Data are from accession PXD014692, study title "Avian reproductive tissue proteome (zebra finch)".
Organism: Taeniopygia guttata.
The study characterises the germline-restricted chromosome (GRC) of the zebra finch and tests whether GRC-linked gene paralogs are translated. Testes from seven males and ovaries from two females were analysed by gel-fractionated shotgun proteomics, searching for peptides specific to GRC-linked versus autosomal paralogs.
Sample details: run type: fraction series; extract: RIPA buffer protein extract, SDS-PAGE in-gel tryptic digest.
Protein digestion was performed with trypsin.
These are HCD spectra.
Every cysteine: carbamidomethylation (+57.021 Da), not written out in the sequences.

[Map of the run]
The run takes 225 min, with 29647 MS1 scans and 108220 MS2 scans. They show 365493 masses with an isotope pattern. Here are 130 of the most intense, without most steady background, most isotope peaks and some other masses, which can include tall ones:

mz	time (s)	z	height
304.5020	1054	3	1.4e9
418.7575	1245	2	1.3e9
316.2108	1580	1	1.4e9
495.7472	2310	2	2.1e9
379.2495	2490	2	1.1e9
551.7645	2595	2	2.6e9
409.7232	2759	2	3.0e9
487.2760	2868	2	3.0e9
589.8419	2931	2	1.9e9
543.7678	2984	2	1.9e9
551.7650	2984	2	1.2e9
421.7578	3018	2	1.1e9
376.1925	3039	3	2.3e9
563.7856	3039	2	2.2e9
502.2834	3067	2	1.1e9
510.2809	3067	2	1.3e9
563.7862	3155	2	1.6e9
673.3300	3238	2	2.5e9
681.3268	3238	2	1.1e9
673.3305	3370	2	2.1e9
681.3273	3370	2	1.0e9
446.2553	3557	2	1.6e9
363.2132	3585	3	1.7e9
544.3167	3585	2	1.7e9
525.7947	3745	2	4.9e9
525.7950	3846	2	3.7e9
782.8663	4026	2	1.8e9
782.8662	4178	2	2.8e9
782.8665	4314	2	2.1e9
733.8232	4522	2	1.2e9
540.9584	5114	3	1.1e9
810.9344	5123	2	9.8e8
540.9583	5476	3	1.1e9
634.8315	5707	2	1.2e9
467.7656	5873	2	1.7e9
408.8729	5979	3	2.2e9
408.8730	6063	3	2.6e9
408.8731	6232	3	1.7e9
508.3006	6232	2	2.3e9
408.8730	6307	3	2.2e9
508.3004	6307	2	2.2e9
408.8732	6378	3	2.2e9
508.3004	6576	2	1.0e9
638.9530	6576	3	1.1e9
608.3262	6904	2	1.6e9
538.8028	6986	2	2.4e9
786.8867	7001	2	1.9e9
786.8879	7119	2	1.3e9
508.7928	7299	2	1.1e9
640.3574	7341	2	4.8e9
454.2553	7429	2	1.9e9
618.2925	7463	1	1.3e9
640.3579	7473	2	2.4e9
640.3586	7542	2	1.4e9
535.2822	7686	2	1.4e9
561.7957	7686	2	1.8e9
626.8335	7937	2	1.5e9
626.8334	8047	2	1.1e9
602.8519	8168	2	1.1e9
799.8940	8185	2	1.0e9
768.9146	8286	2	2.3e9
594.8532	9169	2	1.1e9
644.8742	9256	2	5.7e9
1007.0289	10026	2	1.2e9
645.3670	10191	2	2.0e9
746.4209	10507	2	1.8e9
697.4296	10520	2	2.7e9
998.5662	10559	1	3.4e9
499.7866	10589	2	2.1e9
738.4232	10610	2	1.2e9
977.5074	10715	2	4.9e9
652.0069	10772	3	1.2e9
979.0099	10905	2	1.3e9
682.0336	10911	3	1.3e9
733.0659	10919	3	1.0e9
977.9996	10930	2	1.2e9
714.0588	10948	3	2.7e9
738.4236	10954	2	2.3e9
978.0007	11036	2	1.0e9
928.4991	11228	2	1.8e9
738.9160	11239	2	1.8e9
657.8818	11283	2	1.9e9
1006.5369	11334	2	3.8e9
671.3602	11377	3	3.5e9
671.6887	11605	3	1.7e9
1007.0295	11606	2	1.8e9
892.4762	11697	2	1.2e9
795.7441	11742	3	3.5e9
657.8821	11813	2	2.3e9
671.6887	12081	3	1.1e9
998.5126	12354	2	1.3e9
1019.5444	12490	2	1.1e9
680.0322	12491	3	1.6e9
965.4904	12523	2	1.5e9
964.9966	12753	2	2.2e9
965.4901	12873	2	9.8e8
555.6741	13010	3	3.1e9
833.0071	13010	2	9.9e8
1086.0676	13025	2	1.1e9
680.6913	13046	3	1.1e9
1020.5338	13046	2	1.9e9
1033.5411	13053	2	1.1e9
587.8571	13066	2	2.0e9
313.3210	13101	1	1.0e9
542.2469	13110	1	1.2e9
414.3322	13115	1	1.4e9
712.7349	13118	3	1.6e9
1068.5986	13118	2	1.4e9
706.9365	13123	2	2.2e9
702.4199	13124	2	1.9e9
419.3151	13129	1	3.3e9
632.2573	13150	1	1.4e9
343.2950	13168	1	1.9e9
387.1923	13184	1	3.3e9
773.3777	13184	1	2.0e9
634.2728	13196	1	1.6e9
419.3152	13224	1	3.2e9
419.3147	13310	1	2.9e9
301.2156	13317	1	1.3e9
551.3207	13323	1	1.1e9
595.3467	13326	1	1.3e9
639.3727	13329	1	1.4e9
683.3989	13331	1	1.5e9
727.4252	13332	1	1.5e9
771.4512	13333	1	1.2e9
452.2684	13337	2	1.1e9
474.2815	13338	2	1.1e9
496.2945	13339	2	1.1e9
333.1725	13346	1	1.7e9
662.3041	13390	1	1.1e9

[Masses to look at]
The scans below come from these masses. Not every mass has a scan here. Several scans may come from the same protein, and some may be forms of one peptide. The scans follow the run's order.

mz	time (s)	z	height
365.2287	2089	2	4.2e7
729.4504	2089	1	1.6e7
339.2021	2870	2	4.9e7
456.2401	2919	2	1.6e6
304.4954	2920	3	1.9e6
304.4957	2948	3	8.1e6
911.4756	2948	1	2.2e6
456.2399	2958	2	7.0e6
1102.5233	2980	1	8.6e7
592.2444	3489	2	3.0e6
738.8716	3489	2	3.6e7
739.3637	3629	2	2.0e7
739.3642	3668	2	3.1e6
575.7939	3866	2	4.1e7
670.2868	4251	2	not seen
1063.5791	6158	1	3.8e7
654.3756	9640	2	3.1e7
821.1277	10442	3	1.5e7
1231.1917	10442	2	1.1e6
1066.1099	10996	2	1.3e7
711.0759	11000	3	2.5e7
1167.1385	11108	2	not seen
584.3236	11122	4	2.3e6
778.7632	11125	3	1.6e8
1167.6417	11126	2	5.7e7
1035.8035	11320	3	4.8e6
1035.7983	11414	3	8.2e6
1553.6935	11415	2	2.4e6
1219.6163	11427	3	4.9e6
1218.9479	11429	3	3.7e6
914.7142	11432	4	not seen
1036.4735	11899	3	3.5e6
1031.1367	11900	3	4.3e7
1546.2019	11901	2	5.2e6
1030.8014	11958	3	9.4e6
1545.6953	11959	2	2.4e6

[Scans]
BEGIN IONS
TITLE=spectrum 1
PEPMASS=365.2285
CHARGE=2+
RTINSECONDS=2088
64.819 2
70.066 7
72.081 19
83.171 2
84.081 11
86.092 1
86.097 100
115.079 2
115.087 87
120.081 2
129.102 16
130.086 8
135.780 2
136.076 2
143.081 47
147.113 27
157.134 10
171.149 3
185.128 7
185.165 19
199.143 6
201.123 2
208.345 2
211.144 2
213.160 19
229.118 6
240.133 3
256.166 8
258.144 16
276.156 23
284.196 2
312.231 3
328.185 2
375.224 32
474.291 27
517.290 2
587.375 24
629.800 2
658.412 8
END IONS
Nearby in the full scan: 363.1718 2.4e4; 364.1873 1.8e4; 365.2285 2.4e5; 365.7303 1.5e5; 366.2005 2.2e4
Sequence: AALVVEK, almost certain
Protein: Ganglioside GM2 activator (GM2A, H0YR99)
Interpreted peaks: 72.08 is immonium V; 84.08 is immonium K-NH3; 86.10 is immonium L/I; 115.09 is a2; 129.10 is y1-H2O; 130.09 is y1-NH3; 143.08 is b2; 147.11 is y1; 157.13 is int AL-CO; 171.15 is int VV-CO; 185.13 is int AL; 185.17 is int LV-CO; 199.14 is int VV; 201.12 is int VE-CO; 213.16 is int LV; 229.12 is int VE; 256.17 is b3; 258.14 is y2-H2O; 276.16 is y2; 284.20 is int ALV; 328.19 is int VVE; 375.22 is y3; 474.29 is y4; 587.38 is y5; 658.41 is y6

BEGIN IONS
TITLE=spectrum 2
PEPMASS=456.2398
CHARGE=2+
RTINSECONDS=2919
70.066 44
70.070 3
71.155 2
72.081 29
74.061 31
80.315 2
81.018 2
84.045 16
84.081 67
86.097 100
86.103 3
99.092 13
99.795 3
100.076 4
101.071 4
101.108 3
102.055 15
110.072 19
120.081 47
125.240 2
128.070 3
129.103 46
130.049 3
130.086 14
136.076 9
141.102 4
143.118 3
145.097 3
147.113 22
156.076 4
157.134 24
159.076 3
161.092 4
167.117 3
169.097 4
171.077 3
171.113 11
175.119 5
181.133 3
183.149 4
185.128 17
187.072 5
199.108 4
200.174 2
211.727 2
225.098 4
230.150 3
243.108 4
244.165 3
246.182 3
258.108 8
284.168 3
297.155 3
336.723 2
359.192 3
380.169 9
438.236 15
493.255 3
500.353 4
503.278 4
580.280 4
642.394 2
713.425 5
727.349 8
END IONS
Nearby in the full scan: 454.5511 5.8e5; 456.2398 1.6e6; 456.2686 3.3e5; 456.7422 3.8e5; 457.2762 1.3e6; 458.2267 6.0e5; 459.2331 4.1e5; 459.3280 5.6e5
Sequence: LAFSLHSH, almost certain
Protein: Ganglioside GM2 activator (GM2A, H0YR99)
Interpreted peaks: 86.10 is immonium L/I; 110.07 is immonium H; 120.08 is immonium F; 156.08 is y1; 157.13 is a2; 167.12 is b2-H2O; 185.13 is b2; 225.10 is y2-H2O; 243.11 is y2; 380.17 is y3; 493.26 is y4; 580.28 is y5; 727.35 is y6

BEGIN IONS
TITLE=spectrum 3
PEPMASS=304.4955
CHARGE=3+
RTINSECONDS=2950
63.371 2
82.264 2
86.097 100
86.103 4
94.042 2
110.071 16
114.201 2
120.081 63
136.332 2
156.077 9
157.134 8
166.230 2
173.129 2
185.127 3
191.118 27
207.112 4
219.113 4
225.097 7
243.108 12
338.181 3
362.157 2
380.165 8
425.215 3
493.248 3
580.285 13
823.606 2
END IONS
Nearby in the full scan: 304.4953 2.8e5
The same neutral mass as scan 2, at another charge. Shared peaks include scan 2's b2, y1, y2, y3, y4 and y5.
Sequence: LAFSLHSH, almost certain
Protein: Ganglioside GM2 activator (GM2A, H0YR99)
Interpreted peaks: 86.10 is immonium L/I; 110.07 is immonium H; 120.08 is immonium F; 156.08 is y1; 157.13 is a2; 185.13 is b2; 191.12 is int AF-CO; 219.11 is int AF; 225.10 is y2-H2O; 243.11 is y2; 338.18 is int SLH; 362.16 is y3-H2O; 380.17 is y3; 425.22 is int SLHS; 493.25 is y4; 580.29 is y5

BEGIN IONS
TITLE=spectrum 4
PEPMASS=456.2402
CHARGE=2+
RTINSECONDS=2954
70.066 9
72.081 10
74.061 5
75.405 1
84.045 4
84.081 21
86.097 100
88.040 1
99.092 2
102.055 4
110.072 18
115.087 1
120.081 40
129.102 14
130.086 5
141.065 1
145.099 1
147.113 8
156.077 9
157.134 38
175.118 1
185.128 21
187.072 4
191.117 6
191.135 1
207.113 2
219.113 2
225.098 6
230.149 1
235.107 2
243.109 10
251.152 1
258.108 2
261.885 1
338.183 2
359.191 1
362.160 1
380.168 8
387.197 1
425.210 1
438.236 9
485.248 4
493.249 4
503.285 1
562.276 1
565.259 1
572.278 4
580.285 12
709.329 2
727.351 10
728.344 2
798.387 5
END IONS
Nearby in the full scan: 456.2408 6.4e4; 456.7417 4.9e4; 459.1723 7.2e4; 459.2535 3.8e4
The same precursor as scan 2. Recurring here: scan 2's b2, y1, y2, y3, y4, y5 and y6.
Sequence: LAFSLHSH, almost certain
Protein: Ganglioside GM2 activator (GM2A, H0YR99)
Interpreted peaks: 86.10 is immonium L/I; 110.07 is immonium H; 120.08 is immonium F; 156.08 is y1; 157.13 is a2; 185.13 is b2; 191.12 is int AF-CO; 207.11 is int FS-CO; 219.11 is int AF; 225.10 is y2-H2O; 235.11 is int FS; 243.11 is y2; 251.15 is int LH; 338.18 is int SLH; 362.16 is y3-H2O; 380.17 is y3; 485.25 is int FSLH; 493.25 is y4; 562.28 is y5-H2O; 580.29 is y5; 727.35 is y6; 798.39 is y7

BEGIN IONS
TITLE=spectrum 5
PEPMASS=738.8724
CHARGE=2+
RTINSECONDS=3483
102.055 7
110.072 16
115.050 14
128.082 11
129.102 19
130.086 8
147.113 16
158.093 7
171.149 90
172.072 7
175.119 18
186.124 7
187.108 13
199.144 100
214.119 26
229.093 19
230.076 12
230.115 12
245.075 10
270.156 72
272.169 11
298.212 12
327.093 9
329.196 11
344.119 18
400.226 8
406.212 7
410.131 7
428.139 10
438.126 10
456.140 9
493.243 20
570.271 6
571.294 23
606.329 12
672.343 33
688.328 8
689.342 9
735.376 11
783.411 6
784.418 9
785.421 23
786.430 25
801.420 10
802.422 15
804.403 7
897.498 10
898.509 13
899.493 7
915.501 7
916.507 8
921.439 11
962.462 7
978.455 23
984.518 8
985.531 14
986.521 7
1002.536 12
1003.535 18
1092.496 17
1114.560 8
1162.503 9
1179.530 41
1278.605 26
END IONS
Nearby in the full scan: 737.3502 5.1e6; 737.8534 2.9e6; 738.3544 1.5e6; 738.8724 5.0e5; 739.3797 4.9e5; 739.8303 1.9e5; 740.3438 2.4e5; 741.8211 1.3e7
Sequence: VVVSNGGEELSCVK, almost certain
Protein: Ganglioside GM2 activator (GM2A, H0YR99)
Interpreted peaks: 102.06 is immonium E; 129.10 is y1-H2O; 130.09 is y1-NH3; 147.11 is y1; 171.15 is a2; 199.14 is b2; 229.09 is int NGG; 298.21 is b3; 406.21 is y3; 493.24 is y4; 606.33 is y5; 689.34 is y13^2+; 735.38 is y6; 921.44 is y8; 978.46 is y9; 1092.50 is y10; 1162.50 is y11-NH3; 1179.53 is y11; 1278.61 is y12

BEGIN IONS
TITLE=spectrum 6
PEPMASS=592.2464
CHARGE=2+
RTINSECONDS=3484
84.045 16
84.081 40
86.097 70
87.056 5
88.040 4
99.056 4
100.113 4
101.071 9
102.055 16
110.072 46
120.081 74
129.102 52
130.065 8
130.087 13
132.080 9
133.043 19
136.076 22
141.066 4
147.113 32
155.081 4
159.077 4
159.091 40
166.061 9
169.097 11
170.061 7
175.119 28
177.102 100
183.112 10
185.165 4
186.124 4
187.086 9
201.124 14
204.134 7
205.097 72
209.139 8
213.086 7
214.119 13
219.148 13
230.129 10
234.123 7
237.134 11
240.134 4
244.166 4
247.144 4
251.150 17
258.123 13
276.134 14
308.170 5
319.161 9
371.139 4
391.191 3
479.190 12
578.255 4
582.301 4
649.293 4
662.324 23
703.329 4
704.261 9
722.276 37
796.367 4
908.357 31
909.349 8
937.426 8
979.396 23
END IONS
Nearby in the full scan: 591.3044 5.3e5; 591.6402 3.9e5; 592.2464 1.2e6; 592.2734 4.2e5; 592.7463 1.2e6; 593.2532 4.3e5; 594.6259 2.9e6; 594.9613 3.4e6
Sequence: GFAWENCGDK, almost certain
Protein: Ganglioside GM2 activator (GM2A, H0YR99)
Interpreted peaks: 84.05 is immonium E-H2O; 84.08 is immonium K-NH3; 87.06 is immonium N; 88.04 is immonium D; 102.06 is immonium E; 120.08 is immonium F; 129.10 is y1-H2O; 130.09 is y1-NH3; 133.04 is immonium C(cam); 147.11 is y1; 159.09 is immonium W; 177.10 is a2; 187.09 is b2-H2O; 205.10 is b2; 258.12 is b3-H2O; 276.13 is b3; 319.16 is y3; 479.19 is y4; 704.26 is y6-H2O; 722.28 is y6; 908.36 is y7; 979.40 is y8

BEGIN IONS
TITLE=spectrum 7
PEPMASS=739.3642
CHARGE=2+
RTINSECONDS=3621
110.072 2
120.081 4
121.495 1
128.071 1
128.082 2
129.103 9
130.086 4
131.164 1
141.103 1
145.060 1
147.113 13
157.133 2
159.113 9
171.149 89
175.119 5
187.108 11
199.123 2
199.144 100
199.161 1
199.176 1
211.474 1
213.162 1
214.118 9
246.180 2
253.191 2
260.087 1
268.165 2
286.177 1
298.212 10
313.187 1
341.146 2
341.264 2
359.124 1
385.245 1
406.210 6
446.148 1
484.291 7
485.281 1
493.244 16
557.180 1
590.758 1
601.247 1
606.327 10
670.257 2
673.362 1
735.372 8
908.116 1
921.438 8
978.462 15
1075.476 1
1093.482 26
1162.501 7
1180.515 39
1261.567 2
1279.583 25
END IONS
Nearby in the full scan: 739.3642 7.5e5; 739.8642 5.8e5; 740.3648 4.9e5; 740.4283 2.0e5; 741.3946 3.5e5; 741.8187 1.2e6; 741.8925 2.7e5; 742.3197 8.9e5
Against scan 5, the neutral mass is about 0.98 Da heavier. Shared peaks include scan 5's b3, y1, y3, y4, y5, y6, y8 and y9. Moved by the same mass: that scan's y10 to 1093.48, y11 to 1180.52, y12 to 1279.58.
Sequence: VVVSN(+0.98)GGEELSCVK, almost certain
Protein: Ganglioside GM2 activator (GM2A, H0YR99)
Interpreted peaks: 129.10 is y1-H2O; 130.09 is y1-NH3; 147.11 is y1; 159.11 is int VS-CO; 171.15 is a2; 187.11 is int VS; 199.14 is b2; 246.18 is y2; 260.09 is int SN(+0.98)G; 268.17 is int VVS-H2O; 286.18 is int VVS; 298.21 is b3; 385.25 is b4; 406.21 is y3; 493.24 is y4; 590.76 is y11^2+; 606.33 is y5; 735.37 is y6; 921.44 is y8; 978.46 is y9; 1075.48 is y10-H2O; 1093.48 is y10; 1162.50 is y11-H2O; 1180.52 is y11; 1261.57 is y12-H2O; 1279.58 is y12

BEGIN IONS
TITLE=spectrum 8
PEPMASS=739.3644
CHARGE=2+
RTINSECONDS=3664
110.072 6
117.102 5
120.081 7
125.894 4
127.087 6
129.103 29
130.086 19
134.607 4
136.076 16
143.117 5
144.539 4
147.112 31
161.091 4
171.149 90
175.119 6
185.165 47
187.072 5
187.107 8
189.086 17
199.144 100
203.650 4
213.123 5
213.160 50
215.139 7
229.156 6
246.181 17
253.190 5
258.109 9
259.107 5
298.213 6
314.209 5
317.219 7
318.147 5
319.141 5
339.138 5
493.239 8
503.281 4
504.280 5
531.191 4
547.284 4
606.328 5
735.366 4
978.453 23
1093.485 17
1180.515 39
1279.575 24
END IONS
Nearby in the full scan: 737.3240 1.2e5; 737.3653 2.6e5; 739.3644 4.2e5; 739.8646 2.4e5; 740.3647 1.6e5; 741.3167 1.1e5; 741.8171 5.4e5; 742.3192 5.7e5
The same precursor as scan 7. The peaks in common include scan 7's y2, y4, y5, y6, y9, y10, y11 and y12.
Sequence: VVVSN(+0.98)GGEELSCVK, almost certain
Protein: Ganglioside GM2 activator (GM2A, H0YR99)
Interpreted peaks: 129.10 is y1-H2O; 130.09 is y1-NH3; 147.11 is y1; 171.15 is a2; 187.07 is int GE; 187.11 is int VS; 199.14 is b2; 229.16 is y2-NH3; 246.18 is y2; 298.21 is b3; 493.24 is y4; 606.33 is y5; 735.37 is y6; 978.45 is y9; 1093.49 is y10; 1180.52 is y11; 1279.58 is y12

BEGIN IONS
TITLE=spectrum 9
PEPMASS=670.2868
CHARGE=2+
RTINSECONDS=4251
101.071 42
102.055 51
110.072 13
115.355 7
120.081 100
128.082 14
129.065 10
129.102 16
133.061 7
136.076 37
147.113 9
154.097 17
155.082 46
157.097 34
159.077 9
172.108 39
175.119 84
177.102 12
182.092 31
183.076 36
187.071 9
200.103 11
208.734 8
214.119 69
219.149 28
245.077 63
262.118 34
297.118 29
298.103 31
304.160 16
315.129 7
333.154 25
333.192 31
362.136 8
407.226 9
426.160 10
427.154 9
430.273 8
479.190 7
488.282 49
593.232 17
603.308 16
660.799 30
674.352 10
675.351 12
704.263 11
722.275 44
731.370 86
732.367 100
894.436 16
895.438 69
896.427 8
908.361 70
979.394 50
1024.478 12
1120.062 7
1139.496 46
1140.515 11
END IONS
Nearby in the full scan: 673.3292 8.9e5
Relative to scan 6, this peptide measures about 156.08 Da heavier. The peaks in common include scan 6's y1, y4, y6, y7 and y8.
Sequence: VGGFAWENCGDK, highly likely
Protein: Ganglioside GM2 activator (GM2A, H0YR99)
Interpreted peaks: 102.06 is immonium E; 120.08 is immonium F; 129.10 is a2; 147.11 is y1; 157.10 is b2; 214.12 is b3; 262.12 is int GGF; 333.15 is int GGFA; 479.19 is y4; 593.23 is y5; 704.26 is y6-H2O; 722.28 is y6; 908.36 is y7; 979.39 is y8

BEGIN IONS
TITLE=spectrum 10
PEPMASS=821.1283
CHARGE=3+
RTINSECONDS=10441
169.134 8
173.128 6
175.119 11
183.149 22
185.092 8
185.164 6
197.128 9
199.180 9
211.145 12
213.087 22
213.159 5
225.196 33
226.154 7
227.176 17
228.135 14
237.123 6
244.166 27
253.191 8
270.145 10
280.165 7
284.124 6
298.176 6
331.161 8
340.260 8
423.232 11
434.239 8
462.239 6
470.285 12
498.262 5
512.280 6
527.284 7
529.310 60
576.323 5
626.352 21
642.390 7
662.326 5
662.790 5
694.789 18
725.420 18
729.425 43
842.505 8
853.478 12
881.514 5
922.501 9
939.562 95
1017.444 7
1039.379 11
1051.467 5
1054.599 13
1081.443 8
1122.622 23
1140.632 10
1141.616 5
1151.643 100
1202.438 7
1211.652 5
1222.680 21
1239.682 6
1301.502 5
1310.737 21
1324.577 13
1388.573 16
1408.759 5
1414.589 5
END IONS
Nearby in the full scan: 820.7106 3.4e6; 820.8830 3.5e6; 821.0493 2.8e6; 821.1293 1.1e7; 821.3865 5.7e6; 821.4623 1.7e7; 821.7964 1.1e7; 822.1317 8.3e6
Sequence: KSDPVVVQSLSVAPDPISIPGSLR, almost certain
Protein: Ganglioside GM2 activator (GM2A, H0YR99)
Interpreted peaks: 169.13 is int PV-CO; 175.12 is y1; 183.15 is int PI-CO; 185.09 is int DP-CO; 197.13 is int PV; 211.15 is int PI; 213.09 is int DP; 228.14 is int VQ; 280.17 is int PIS-H2O; 284.12 is int APD; 298.18 is int PIS; 331.16 is b3; 470.29 is y9^2+; 512.28 is y5-NH3; 527.28 is b5; 529.31 is y5; 576.32 is y11^2+; 626.35 is b6; 642.39 is y6; 725.42 is b7; 729.43 is y7; 842.51 is y8; 853.48 is b8; 922.50 is b9-H2O; 939.56 is y9; 1054.60 is y10; 1122.62 is b11-H2O; 1140.63 is b11; 1151.64 is y11; 1222.68 is y12; 1239.68 is b12; 1310.74 is b13

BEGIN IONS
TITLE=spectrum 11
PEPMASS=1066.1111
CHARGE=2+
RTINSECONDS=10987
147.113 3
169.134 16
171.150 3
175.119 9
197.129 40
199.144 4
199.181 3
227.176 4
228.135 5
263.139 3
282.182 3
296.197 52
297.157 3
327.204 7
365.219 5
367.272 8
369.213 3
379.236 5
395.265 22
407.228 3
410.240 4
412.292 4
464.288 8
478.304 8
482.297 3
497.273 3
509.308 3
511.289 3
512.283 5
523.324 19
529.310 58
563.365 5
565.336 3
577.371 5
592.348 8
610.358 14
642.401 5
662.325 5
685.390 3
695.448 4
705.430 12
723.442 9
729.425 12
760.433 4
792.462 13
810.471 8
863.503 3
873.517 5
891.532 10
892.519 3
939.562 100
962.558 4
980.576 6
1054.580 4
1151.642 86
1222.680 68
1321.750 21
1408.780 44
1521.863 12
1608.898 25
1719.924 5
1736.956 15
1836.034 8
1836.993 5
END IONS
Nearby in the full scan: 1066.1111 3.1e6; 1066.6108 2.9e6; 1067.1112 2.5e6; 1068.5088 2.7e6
Compared with scan 10, this peptide measures about 330.16 Da lighter. Shared peaks include that scan's y1, y5, y7, y9, y11 and y12. Moved by the same mass: scan 10's b5 to 197.13 (b2 here), b6 to 296.20 (b3 here), b7 to 395.27 (b4 here), b8 to 523.32 (b5 here), b11 to 810.47 (b8 here).
Sequence: PVVVQSLSVAPDPISIPGSLR, almost certain
Protein: Ganglioside GM2 activator (GM2A, H0YR99)
Interpreted peaks: 169.13 is a2; 171.15 is int VV-CO; 175.12 is y1; 197.13 is b2; 199.14 is int VV; 228.14 is int VQ; 296.20 is b3; 327.20 is int VVQ; 367.27 is a4; 395.27 is b4; 512.28 is y5-NH3; 523.32 is b5; 529.31 is y5; 565.34 is int PISIPG; 592.35 is b6-H2O; 610.36 is b6; 695.45 is a7; 705.43 is b7-H2O; 723.44 is b7; 729.43 is y7; 792.46 is b8-H2O; 810.47 is b8; 891.53 is b9-H2O; 892.52 is b9-NH3; 939.56 is y9; 980.58 is b10; 1151.64 is y11; 1222.68 is y12; 1321.75 is y13; 1408.78 is y14; 1521.86 is y15; 1608.90 is y16; 1719.92 is y17-NH3; 1736.96 is y17; 1836.03 is y18

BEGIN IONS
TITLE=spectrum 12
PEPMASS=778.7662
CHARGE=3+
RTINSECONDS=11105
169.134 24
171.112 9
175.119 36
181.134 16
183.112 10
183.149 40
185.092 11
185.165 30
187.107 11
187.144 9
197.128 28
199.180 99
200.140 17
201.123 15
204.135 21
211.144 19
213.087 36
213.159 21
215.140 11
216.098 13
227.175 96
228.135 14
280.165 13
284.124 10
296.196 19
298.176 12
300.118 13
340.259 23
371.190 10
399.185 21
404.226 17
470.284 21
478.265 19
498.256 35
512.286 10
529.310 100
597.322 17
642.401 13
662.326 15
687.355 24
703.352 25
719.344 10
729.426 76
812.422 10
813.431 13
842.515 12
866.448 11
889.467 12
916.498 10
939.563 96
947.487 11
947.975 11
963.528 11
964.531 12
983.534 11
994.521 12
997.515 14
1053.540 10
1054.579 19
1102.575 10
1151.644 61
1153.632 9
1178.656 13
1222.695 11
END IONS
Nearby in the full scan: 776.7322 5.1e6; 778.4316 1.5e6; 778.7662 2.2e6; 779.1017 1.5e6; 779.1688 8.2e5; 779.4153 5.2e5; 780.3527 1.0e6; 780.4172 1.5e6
Sequence: SDPVVVQSLSVAPDPISIPGSLR via the M+1 peak, almost certain
Protein: Ganglioside GM2 activator (GM2A, H0YR99)
Interpreted peaks: 175.12 is y1; 280.17 is int PIS-H2O; 284.12 is int APD; 296.20 is int PVV; 298.18 is int PIS; 300.12 is b3; 371.19 is a4; 399.19 is b4; 470.28 is y9^2+; 498.26 is b5; 512.29 is y5-NH3; 529.31 is y5; 597.32 is b6; 642.40 is y6; 729.43 is y7; 812.42 is b8; 813.43 is b8 isotope; 842.52 is y8; 939.56 is y9; 994.52 is b10-H2O; 1054.58 is y10; 1151.64 is y11; 1222.70 is y12

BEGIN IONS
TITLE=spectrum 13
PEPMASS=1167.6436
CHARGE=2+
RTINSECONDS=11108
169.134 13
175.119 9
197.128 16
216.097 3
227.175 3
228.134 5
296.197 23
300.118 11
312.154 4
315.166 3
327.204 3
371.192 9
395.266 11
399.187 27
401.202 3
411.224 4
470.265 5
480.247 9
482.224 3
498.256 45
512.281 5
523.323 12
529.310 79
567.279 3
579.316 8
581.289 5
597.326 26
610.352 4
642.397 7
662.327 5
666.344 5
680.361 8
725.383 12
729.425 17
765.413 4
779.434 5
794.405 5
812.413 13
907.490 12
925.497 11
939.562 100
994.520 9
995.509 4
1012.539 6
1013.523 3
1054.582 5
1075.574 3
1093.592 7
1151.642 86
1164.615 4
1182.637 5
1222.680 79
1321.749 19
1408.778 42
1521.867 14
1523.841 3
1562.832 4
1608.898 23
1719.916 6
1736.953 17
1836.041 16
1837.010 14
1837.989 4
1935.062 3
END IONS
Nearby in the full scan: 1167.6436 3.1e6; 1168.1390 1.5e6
Sequence: SDPVVVQSLSVAPDPISIPGSLR via the M+1 peak, almost certain
Protein: Ganglioside GM2 activator (GM2A, H0YR99)
Interpreted peaks: 169.13 is int PV-CO; 175.12 is y1; 197.13 is int PV; 216.10 is int QS; 228.13 is int VQ; 296.20 is int PVV; 300.12 is b3; 312.15 is int DPV; 315.17 is int VQS; 327.20 is int VVQ; 371.19 is a4; 395.27 is int PVVV; 399.19 is b4; 411.22 is int DPVV; 480.25 is b5-H2O; 498.26 is b5; 512.28 is y5-NH3; 523.32 is int PVVVQ; 529.31 is y5; 579.32 is b6-H2O; 597.33 is b6; 610.35 is int PVVVQS; 642.40 is y6; 725.38 is b7; 729.43 is y7; 794.41 is b8-H2O; 812.41 is b8; 907.49 is b9-H2O; 925.50 is b9; 939.56 is y9; 994.52 is b10-H2O; 995.51 is b10-NH3; 1012.54 is b10; 1054.58 is y10; 1093.59 is b11-H2O; 1151.64 is y11; 1164.62 is b12-H2O; 1182.64 is b12; 1222.68 is y12; 1321.75 is y13; 1408.78 is y14; 1521.87 is y15; 1608.90 is y16; 1719.92 is y17-NH3; 1736.95 is y17

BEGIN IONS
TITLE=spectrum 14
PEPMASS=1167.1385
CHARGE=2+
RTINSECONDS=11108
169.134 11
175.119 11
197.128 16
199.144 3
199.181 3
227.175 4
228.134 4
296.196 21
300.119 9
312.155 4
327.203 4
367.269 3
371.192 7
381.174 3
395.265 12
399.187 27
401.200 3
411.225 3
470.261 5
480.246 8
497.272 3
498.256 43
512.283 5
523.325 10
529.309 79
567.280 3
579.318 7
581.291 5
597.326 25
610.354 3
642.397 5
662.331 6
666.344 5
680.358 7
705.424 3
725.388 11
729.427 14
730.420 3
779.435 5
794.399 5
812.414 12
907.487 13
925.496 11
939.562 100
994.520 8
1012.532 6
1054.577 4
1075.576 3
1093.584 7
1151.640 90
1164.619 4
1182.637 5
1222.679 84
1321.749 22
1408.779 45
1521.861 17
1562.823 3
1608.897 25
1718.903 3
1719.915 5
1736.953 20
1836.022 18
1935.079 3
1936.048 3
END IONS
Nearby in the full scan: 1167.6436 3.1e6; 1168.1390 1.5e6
Compared with scan 10, the neutral mass is about 128.10 Da lighter. Recurring here: scan 10's y1, y5, y6, y7, y9, y11 and y12. Moved by the same mass: that scan's b5 to 399.19 (b4 here), b6 to 498.26 (b5 here), b7 to 597.33 (b6 here), b8 to 725.39 (b7 here), b11 to 1012.53 (b10 here).
Sequence: SDPVVVQSLSVAPDPISIPGSLR, almost certain
Protein: Ganglioside GM2 activator (GM2A, H0YR99)
Interpreted peaks: 169.13 is int PV-CO; 175.12 is y1; 197.13 is int PV; 199.14 is int VV; 228.13 is int VQ; 296.20 is int PVV; 300.12 is b3; 312.16 is int DPV; 327.20 is int VVQ; 371.19 is a4; 381.17 is b4-H2O; 395.27 is int PVVV; 399.19 is b4; 411.23 is int DPVV; 470.26 is a5; 480.25 is b5-H2O; 498.26 is b5; 512.28 is y5-NH3; 523.33 is int PVVVQ; 529.31 is y5; 579.32 is b6-H2O; 597.33 is b6; 610.35 is int PVVVQS; 642.40 is y6; 725.39 is b7; 729.43 is y7; 794.40 is b8-H2O; 812.41 is b8; 907.49 is b9-H2O; 925.50 is b9; 939.56 is y9; 994.52 is b10-H2O; 1012.53 is b10; 1093.58 is b11-H2O; 1151.64 is y11; 1164.62 is b12-H2O; 1182.64 is b12; 1222.68 is y12; 1321.75 is y13; 1408.78 is y14; 1521.86 is y15; 1608.90 is y16; 1719.92 is y17-NH3; 1736.95 is y17; 1836.02 is y18; 1935.08 is y19

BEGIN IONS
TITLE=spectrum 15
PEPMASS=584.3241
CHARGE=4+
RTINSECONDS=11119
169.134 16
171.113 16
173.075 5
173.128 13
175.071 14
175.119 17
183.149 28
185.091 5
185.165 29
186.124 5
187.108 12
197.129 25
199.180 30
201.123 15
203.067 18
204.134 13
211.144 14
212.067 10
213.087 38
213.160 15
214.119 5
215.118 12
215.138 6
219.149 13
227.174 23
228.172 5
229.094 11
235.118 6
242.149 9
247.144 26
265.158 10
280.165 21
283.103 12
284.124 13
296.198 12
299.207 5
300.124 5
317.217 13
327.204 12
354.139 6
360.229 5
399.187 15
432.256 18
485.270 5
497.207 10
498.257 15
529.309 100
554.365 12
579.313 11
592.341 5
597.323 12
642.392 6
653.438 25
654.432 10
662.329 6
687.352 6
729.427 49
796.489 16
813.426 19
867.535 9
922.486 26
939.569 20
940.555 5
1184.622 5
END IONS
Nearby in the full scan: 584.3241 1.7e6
Sequence: SDPVVVQSLSVAPDPISIPGSLR via the M+1 peak, almost certain
Protein: Ganglioside GM2 activator (GM2A, H0YR99)
Interpreted peaks: 175.07 is a2; 175.12 is y1; 203.07 is b2; 265.16 is y5^2+; 284.12 is int APD; 296.20 is int PVV; 327.20 is int VVQ; 399.19 is b4; 432.26 is y4; 498.26 is b5; 529.31 is y5; 579.31 is b6-H2O; 597.32 is b6; 642.39 is y6; 729.43 is y7; 939.57 is y9

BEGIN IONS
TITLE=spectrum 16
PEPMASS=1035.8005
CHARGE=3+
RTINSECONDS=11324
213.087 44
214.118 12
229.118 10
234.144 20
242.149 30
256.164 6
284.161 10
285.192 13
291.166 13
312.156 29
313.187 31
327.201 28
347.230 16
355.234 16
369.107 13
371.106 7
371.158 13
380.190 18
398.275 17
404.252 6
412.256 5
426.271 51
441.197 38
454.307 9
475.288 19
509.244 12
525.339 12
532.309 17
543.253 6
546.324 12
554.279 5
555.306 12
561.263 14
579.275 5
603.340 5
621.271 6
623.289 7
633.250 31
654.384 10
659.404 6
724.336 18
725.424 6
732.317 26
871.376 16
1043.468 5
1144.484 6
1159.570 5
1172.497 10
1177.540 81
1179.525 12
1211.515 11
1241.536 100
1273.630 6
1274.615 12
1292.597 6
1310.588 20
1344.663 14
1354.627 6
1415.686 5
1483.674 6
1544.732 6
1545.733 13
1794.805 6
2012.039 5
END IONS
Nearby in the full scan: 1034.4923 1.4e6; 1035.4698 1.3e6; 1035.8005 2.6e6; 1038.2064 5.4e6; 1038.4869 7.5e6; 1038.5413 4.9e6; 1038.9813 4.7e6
Sequence: AGSYSLPASDFDVPDVELPSWM(+15.99)TNGNYR via the M+1 peak, highly likely
Protein: Ganglioside GM2 activator (GM2A, H0YR99)
Interpreted peaks: 312.16 is int DVP; 371.16 is int PASD; 441.20 is int PDVE; 509.24 is y4; 554.28 is int PDVEL; 561.26 is b6-H2O; 579.28 is b6; 621.27 is y10^2+; 623.29 is y5; 633.25 is int PASDFD; 724.34 is y6; 871.38 is y7; 1144.48 is y9; 1177.54 is y10-CH4SO; 1179.53 is y20^2+; 1211.52 is b12; 1241.54 is y10; 1292.60 is b13-H2O; 1310.59 is b13; 1354.63 is y11; 1483.67 is y12; 1794.81 is y15

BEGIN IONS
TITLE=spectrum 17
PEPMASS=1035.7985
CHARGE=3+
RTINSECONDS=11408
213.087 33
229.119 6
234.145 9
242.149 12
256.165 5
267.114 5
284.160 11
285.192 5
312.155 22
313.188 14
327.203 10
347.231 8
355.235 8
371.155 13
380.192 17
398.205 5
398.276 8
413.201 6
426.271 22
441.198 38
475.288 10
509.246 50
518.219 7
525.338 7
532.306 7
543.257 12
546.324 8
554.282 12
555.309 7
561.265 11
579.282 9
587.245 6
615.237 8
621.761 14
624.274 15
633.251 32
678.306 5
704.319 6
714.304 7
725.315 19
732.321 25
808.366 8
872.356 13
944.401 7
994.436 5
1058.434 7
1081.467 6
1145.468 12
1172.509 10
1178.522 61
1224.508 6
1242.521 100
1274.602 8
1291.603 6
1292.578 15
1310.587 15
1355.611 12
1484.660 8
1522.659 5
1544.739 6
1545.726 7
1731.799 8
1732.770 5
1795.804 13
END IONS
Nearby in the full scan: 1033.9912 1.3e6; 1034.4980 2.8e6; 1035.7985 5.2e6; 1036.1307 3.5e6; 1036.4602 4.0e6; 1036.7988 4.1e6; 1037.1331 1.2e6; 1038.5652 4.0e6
Sequence: AGSYSLPASDFDVPDVELPSWM(+15.99)TN(+0.98)GNYR, highly likely
Protein: Ganglioside GM2 activator (GM2A, H0YR99)
Interpreted peaks: 312.16 is int DVP; 371.16 is int PASD; 441.20 is int PDVE; 509.25 is y4; 554.28 is int PDVEL; 561.27 is b6-H2O; 579.28 is b6; 621.76 is y10^2+; 624.27 is y5; 633.25 is int PASDFD; 678.31 is y11^2+; 725.32 is y6; 872.36 is y7; 994.44 is y8-CH4SO; 1058.43 is y8; 1081.47 is y9-CH4SO; 1145.47 is y9; 1178.52 is y10-CH4SO; 1224.51 is y10-H2O; 1242.52 is y10; 1291.60 is y11-CH4SO; 1292.58 is b13-H2O; 1310.59 is b13; 1355.61 is y11; 1484.66 is y12; 1522.66 is b15; 1731.80 is y15-CH4SO; 1732.77 is b17-H2O; 1795.80 is y15

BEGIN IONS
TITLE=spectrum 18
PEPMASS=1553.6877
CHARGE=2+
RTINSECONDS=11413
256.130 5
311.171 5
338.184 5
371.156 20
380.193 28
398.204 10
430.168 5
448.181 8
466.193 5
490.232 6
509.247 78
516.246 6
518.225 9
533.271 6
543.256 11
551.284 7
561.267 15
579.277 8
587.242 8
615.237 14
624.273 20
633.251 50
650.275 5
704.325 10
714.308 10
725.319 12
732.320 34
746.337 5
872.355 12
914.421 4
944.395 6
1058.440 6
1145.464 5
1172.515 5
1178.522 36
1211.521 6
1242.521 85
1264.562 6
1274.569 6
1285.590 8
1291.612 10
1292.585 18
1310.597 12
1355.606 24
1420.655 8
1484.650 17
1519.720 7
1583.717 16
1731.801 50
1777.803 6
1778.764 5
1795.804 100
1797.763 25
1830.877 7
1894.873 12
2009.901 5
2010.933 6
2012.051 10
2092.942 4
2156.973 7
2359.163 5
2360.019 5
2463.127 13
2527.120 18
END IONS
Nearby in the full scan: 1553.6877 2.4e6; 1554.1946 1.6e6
Sequence: AGSYSLPASDFDVPDVELPSWM(+15.99)TN(+0.98)GNYR via the M+1 peak, highly likely
Protein: Ganglioside GM2 activator (GM2A, H0YR99)
Interpreted peaks: 256.13 is int PAS; 338.18 is y2; 371.16 is int PASD; 448.18 is b5-H2O; 466.19 is b5; 509.25 is y4; 518.23 is int PASDF; 551.28 is a6; 561.27 is b6-H2O; 579.28 is b6; 624.27 is y5; 633.25 is int PASDFD; 725.32 is y6; 872.36 is y7; 1058.44 is y8; 1145.46 is y9; 1178.52 is y10-CH4SO; 1211.52 is b12; 1242.52 is y10; 1291.61 is y11-CH4SO; 1292.59 is b13-H2O; 1310.60 is b13; 1355.61 is y11; 1420.66 is y12-CH4SO; 1484.65 is y12; 1519.72 is y13-CH4SO; 1583.72 is y13; 1731.80 is y15-CH4SO; 1777.80 is y15-H2O; 1778.76 is y15-NH3; 1795.80 is y15; 1830.88 is y16-CH4SO; 1894.87 is y16; 2009.90 is y17; 2156.97 is y18; 2463.13 is y22-CH4SO; 2527.12 is y22

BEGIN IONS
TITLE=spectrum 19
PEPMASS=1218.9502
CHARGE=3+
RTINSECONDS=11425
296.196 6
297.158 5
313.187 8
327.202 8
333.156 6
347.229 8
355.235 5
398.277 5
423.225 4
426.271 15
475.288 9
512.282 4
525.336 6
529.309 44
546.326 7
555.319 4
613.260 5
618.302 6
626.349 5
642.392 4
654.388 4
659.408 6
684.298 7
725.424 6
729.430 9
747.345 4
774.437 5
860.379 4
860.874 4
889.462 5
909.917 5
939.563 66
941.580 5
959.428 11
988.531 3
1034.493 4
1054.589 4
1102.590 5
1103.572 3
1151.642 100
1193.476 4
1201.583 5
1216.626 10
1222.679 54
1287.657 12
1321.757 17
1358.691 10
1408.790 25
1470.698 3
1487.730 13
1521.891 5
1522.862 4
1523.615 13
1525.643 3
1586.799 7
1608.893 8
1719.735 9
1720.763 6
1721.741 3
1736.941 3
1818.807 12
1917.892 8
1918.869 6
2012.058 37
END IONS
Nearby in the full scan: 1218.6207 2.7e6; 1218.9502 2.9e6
Sequence: VGGFAWENCGDKSDPVVVQSLSVAPDPISIPGSLR via the M+1 peak, almost certain
Protein: Ganglioside GM2 activator (GM2A, H0YR99)
Interpreted peaks: 296.20 is int PVV; 313.19 is y6-NH3^2+; 327.20 is int VVQ; 333.16 is int GGFA; 423.23 is int PDPI; 426.27 is int VVVQ; 512.28 is y5-NH3; 529.31 is y5; 618.30 is b6; 642.39 is y6; 729.43 is y7; 747.35 is b7; 860.38 is b16^2+; 860.87 is b16^2+ isotope; 909.92 is b17^2+; 939.56 is y9; 959.43 is b18^2+; 1054.59 is y10; 1151.64 is y11; 1193.48 is b11; 1222.68 is y12; 1321.76 is y13; 1408.79 is y14; 1521.89 is y15; 1523.62 is b14; 1608.89 is y16; 1719.74 is b16; 1736.94 is y17; 1818.81 is b17; 1917.89 is b18

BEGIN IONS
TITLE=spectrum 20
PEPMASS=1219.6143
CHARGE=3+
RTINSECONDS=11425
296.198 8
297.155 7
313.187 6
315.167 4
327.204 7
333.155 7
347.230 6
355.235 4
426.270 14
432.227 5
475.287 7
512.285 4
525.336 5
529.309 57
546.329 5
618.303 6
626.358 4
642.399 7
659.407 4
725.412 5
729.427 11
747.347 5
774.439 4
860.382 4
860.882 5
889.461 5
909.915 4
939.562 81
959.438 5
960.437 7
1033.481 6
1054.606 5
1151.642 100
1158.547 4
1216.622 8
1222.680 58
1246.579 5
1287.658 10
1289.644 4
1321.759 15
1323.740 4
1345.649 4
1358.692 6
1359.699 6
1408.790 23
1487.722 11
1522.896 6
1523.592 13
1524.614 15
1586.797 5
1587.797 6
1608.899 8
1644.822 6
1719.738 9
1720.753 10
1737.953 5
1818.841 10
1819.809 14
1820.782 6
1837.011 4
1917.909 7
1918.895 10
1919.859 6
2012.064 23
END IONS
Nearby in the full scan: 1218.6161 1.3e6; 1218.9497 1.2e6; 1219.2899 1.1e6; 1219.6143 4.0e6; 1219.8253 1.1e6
Sequence: VGGFAWENCGDKSDPVVVQ(+0.98)SLSVAPDPISIPGSLR via the M+2 peak, more likely than not; else VGGFAWENCGDKSDPVVVQSLSVAPDPISIPGSLR via the M+3 peak, less likely; else VGGFAWEN(+0.98)CGDKSDPVVVQSLSVAPDPISIPGSLR via the M+2 peak, less likely
Protein: Ganglioside GM2 activator (GM2A, H0YR99)
Interpreted peaks under the best match: 296.20 is int PVV; 313.19 is y6-NH3^2+; 333.16 is int GGFA; 432.23 is b5; 512.29 is y5-NH3; 529.31 is y5; 618.30 is b6; 642.40 is y6; 729.43 is y7; 747.35 is b7; 860.38 is b16^2+; 860.88 is b16^2+ isotope; 909.92 is b17^2+; 939.56 is y9; 959.44 is b18^2+; 1054.61 is y10; 1151.64 is y11; 1158.55 is b22-H2O^2+; 1222.68 is y12; 1321.76 is y13; 1408.79 is y14; 1523.59 is b14; 1608.90 is y16; 1719.74 is b16; 1720.75 is b16 isotope; 1737.95 is y17; 1818.84 is b17; 1837.01 is y18; 1917.91 is b18

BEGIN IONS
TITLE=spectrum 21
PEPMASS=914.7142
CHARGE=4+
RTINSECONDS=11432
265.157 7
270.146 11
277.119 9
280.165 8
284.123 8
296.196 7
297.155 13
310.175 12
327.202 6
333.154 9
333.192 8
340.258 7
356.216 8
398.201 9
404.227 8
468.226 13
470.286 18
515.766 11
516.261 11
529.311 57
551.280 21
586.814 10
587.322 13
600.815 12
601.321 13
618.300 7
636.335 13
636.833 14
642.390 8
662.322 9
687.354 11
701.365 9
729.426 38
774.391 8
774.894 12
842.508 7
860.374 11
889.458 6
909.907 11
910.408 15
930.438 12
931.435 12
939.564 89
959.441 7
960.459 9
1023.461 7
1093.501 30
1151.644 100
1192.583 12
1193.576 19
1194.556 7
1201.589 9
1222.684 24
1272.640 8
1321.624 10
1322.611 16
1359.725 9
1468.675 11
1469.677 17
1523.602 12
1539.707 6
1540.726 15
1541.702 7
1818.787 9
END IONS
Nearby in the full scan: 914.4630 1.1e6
Sequence: VGGFAWENCGDKSDPVVVQSLSVAPDPISIPGSLR via the M+2 peak, highly likely
Protein: Ganglioside GM2 activator (GM2A, H0YR99)
Interpreted peaks: 265.16 is y5^2+; 284.12 is int APD; 296.20 is int PVV; 327.20 is int VVQ; 333.15 is int GGFA; 356.22 is y7-H2O^2+; 470.29 is y9^2+; 529.31 is y5; 618.30 is b6; 642.39 is y6; 729.43 is y7; 842.51 is y8; 860.37 is b16^2+; 909.91 is b17^2+; 910.41 is b17^2+ isotope; 939.56 is y9; 959.44 is b18^2+; 1023.46 is b19^2+; 1151.64 is y11; 1222.68 is y12; 1523.60 is b14; 1818.79 is b17

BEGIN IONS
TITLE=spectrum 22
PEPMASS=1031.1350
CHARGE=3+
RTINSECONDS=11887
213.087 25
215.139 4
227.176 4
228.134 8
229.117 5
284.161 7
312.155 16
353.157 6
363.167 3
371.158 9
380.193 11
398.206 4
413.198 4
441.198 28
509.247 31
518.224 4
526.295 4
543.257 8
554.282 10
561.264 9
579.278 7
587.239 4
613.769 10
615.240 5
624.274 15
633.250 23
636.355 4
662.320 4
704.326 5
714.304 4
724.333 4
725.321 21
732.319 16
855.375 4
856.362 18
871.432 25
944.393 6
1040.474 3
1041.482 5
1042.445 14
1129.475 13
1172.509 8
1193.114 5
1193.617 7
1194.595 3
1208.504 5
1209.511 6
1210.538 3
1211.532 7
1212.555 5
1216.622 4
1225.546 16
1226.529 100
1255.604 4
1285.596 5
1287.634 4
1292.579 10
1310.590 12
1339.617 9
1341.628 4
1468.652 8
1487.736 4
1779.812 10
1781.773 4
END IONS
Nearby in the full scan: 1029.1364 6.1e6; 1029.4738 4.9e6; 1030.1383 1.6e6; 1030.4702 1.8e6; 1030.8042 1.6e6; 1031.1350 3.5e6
Sequence: AGSYSLPASDFDVPDVELPSWMTN(+0.98)GNYR via the M+2 peak, highly likely
Protein: Ganglioside GM2 activator (GM2A, H0YR99)
Interpreted peaks: 213.09 is int PD; 229.12 is int VE; 312.16 is int DVP; 363.17 is y6^2+; 371.16 is int PASD; 441.20 is int PDVE; 509.25 is y4; 518.22 is int PASDF; 554.28 is int PDVEL; 561.26 is b6-H2O; 579.28 is b6; 613.77 is y10^2+; 624.27 is y5; 633.25 is int PASDFD; 725.32 is y6; 856.36 is y7; 1042.45 is y8; 1129.48 is y9; 1208.50 is y10-H2O; 1209.51 is y10-NH3; 1211.53 is b12; 1226.53 is y10; 1292.58 is b13-H2O; 1310.59 is b13; 1339.62 is y11; 1468.65 is y12; 1779.81 is y15

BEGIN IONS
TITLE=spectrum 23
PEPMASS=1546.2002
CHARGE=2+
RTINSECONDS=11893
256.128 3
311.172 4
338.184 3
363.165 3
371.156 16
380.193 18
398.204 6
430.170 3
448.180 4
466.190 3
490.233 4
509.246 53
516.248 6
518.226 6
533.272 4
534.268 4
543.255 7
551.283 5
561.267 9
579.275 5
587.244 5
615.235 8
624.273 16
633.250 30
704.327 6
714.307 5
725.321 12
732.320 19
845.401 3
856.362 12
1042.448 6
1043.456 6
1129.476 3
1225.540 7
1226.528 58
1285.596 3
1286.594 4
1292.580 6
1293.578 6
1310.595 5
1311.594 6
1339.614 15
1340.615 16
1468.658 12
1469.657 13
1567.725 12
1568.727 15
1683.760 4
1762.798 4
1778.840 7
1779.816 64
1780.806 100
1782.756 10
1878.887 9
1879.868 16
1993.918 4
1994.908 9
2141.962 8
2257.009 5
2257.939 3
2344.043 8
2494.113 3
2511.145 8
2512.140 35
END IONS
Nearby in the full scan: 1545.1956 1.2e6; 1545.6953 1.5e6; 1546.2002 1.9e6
Sequence: AGSYSLPASDFDVPDVELPSWMTN(+0.98)GNYR via the M+2 peak, more likely than not
Protein: Ganglioside GM2 activator (GM2A, H0YR99), if the peptide is right
Interpreted peaks: 256.13 is int PAS; 338.18 is y2; 371.16 is int PASD; 448.18 is b5-H2O; 466.19 is b5; 509.25 is y4; 518.23 is int PASDF; 551.28 is a6; 561.27 is b6-H2O; 579.28 is b6; 624.27 is y5; 633.25 is int PASDFD; 725.32 is y6; 856.36 is y7; 1042.45 is y8; 1043.46 is y8 isotope; 1129.48 is y9; 1226.53 is y10; 1292.58 is b13-H2O; 1293.58 is b13-H2O isotope; 1310.60 is b13; 1311.59 is b13 isotope; 1339.61 is y11; 1340.62 is y11 isotope; 1468.66 is y12; 1469.66 is y12 isotope; 1567.73 is y13; 1568.73 is y13 isotope; 1762.80 is y15-NH3; 1779.82 is y15; 1780.81 is y15 isotope; 1878.89 is y16; 1993.92 is y17; 1994.91 is y17 isotope; 2494.11 is y22-NH3; 2511.15 is y22; 2512.14 is y22 isotope

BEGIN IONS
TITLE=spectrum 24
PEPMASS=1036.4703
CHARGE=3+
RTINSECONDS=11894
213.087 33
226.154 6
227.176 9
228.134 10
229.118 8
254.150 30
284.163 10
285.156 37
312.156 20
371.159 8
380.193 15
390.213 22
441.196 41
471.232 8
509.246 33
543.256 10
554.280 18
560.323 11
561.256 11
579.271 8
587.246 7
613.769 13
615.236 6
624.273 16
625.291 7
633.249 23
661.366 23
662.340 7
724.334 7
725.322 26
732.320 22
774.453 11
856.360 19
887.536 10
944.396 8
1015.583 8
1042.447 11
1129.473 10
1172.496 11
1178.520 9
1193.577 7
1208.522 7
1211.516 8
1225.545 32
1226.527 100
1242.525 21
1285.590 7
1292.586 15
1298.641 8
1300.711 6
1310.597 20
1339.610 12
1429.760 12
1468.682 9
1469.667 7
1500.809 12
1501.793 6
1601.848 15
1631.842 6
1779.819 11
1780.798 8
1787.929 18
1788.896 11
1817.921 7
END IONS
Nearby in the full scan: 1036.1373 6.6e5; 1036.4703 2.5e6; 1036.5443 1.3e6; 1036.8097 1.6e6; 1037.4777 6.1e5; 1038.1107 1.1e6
Sequence: AGSYSLPASDFDVPDVELPSWM(+15.99)TN(+0.98)GNYR via the M+2 peak, more likely than not
Protein: Ganglioside GM2 activator (GM2A, H0YR99), if the peptide is right
Interpreted peaks: 509.25 is y4; 561.26 is b6-H2O; 579.27 is b6; 624.27 is y5; 725.32 is y6; 1178.52 is y10-CH4SO; 1211.52 is b12; 1242.53 is y10; 1292.59 is b13-H2O; 1310.60 is b13

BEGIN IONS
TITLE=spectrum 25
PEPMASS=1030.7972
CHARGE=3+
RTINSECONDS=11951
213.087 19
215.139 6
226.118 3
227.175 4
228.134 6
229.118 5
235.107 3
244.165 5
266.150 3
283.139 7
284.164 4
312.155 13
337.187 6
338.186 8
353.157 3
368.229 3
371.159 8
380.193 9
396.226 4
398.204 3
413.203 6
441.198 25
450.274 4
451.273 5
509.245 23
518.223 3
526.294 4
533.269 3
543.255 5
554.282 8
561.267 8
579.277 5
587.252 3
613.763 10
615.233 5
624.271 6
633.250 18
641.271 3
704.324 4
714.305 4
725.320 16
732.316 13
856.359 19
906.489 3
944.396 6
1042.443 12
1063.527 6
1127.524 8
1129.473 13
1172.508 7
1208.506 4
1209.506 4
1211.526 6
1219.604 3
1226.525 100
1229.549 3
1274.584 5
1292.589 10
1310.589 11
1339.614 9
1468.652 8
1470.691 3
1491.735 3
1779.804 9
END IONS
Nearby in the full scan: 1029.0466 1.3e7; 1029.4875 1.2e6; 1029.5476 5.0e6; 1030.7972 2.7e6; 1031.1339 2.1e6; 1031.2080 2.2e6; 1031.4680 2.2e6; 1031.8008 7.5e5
Sequence: AGSYSLPASDFDVPDVELPSWMTN(+0.98)GNYR via the M+1 peak, more likely than not
Protein: Ganglioside GM2 activator (GM2A, H0YR99), if the peptide is right
Interpreted peaks: 213.09 is int PD; 229.12 is int VE; 312.16 is int DVP; 338.19 is y2; 371.16 is int PASD; 441.20 is int PDVE; 509.25 is y4; 518.22 is int PASDF; 554.28 is int PDVEL; 561.27 is b6-H2O; 579.28 is b6; 613.76 is y10^2+; 624.27 is y5; 633.25 is int PASDFD; 725.32 is y6; 856.36 is y7; 1042.44 is y8; 1129.47 is y9; 1208.51 is y10-H2O; 1209.51 is y10-NH3; 1211.53 is b12; 1226.53 is y10; 1292.59 is b13-H2O; 1310.59 is b13; 1339.61 is y11; 1468.65 is y12; 1779.80 is y15

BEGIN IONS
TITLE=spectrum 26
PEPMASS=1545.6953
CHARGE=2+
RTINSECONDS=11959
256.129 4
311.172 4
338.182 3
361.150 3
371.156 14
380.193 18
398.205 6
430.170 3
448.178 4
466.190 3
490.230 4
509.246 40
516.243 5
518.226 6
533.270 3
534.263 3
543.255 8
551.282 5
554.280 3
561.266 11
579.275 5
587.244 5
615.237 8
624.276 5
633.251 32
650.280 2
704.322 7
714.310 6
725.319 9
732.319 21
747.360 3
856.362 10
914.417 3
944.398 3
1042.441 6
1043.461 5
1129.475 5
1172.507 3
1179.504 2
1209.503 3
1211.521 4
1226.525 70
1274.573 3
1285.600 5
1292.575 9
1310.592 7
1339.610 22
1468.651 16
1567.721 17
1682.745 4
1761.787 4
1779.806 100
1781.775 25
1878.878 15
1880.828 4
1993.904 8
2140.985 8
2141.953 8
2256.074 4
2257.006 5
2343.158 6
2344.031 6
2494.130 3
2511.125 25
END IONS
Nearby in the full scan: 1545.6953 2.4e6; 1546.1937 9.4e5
Sequence: AGSYSLPASDFDVPDVELPSWMTN(+0.98)GNYR via the M+1 peak, highly likely
Protein: Ganglioside GM2 activator (GM2A, H0YR99)
Interpreted peaks: 256.13 is int PAS; 338.18 is y2; 361.15 is b4-H2O; 371.16 is int PASD; 448.18 is b5-H2O; 466.19 is b5; 509.25 is y4; 518.23 is int PASDF; 551.28 is a6; 554.28 is int PDVEL; 561.27 is b6-H2O; 579.28 is b6; 624.28 is y5; 633.25 is int PASDFD; 725.32 is y6; 747.36 is b8; 856.36 is y7; 1042.44 is y8; 1129.48 is y9; 1209.50 is y10-NH3; 1211.52 is b12; 1226.53 is y10; 1292.58 is b13-H2O; 1310.59 is b13; 1339.61 is y11; 1468.65 is y12; 1567.72 is y13; 1682.75 is y14; 1761.79 is y15-H2O; 1779.81 is y15; 1878.88 is y16; 1993.90 is y17; 2140.99 is y18; 2511.13 is y22

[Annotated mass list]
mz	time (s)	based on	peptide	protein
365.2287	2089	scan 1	AALVVEK	GM2A
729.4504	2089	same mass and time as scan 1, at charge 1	AALVVEK	GM2A
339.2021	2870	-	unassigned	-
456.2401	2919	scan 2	LAFSLHSH	GM2A
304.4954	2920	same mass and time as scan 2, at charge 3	LAFSLHSH	GM2A
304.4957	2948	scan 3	LAFSLHSH	GM2A
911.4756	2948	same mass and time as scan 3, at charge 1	LAFSLHSH	GM2A
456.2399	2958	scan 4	LAFSLHSH	GM2A
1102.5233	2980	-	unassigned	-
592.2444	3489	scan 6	GFAWENCGDK	GM2A
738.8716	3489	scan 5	VVVSNGGEELSCVK	GM2A
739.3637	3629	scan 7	VVVSN(+0.98)GGEELSCVK	GM2A
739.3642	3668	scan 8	VVVSN(+0.98)GGEELSCVK	GM2A
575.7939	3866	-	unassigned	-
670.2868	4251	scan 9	VGGFAWENCGDK	GM2A
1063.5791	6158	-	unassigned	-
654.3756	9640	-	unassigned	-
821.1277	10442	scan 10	KSDPVVVQSLSVAPDPISIPGSLR	GM2A
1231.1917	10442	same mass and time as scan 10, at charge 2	KSDPVVVQSLSVAPDPISIPGSLR	GM2A
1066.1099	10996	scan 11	PVVVQSLSVAPDPISIPGSLR	GM2A
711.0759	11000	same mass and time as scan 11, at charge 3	PVVVQSLSVAPDPISIPGSLR	GM2A
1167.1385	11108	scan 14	SDPVVVQSLSVAPDPISIPGSLR	GM2A
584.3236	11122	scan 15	SDPVVVQSLSVAPDPISIPGSLR via the M+1 peak	GM2A
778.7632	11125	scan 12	SDPVVVQSLSVAPDPISIPGSLR via the M+1 peak	GM2A
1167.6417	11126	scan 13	SDPVVVQSLSVAPDPISIPGSLR via the M+1 peak	GM2A
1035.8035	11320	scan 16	AGSYSLPASDFDVPDVELPSWM(+15.99)TNGNYR via the M+1 peak	GM2A
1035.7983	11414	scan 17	AGSYSLPASDFDVPDVELPSWM(+15.99)TN(+0.98)GNYR	GM2A
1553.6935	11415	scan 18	AGSYSLPASDFDVPDVELPSWM(+15.99)TN(+0.98)GNYR via the M+1 peak	GM2A
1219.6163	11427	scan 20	VGGFAWENCGDKSDPVVVQ(+0.98)SLSVAPDPISIPGSLR via the M+2 peak (uncertain)	GM2A
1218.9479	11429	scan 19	VGGFAWENCGDKSDPVVVQSLSVAPDPISIPGSLR via the M+1 peak	GM2A
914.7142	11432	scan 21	VGGFAWENCGDKSDPVVVQSLSVAPDPISIPGSLR via the M+2 peak	GM2A
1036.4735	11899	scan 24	AGSYSLPASDFDVPDVELPSWM(+15.99)TN(+0.98)GNYR via the M+2 peak (uncertain)	GM2A, if the peptide is right
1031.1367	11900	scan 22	AGSYSLPASDFDVPDVELPSWMTN(+0.98)GNYR via the M+2 peak	GM2A
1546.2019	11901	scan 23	AGSYSLPASDFDVPDVELPSWMTN(+0.98)GNYR via the M+2 peak (uncertain)	GM2A, if the peptide is right
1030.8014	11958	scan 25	AGSYSLPASDFDVPDVELPSWMTN(+0.98)GNYR via the M+1 peak (uncertain)	GM2A, if the peptide is right
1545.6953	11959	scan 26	AGSYSLPASDFDVPDVELPSWMTN(+0.98)GNYR via the M+1 peak	GM2A

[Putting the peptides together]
- Scans 1, 2, 3, 4, 5, 6, 7, 8, 9, 10, 11, 12, 13, 14, 15, 16, 17, 18, 19, 20, 21, 22 and 26: 10 peptides of Ganglioside GM2 activator (GM2A, H0YR99). These scans cover residues 40-74, 91-97, 151-178 and 181-202 of its 202 residues. Scans 23, 24 and 25 may belong here too.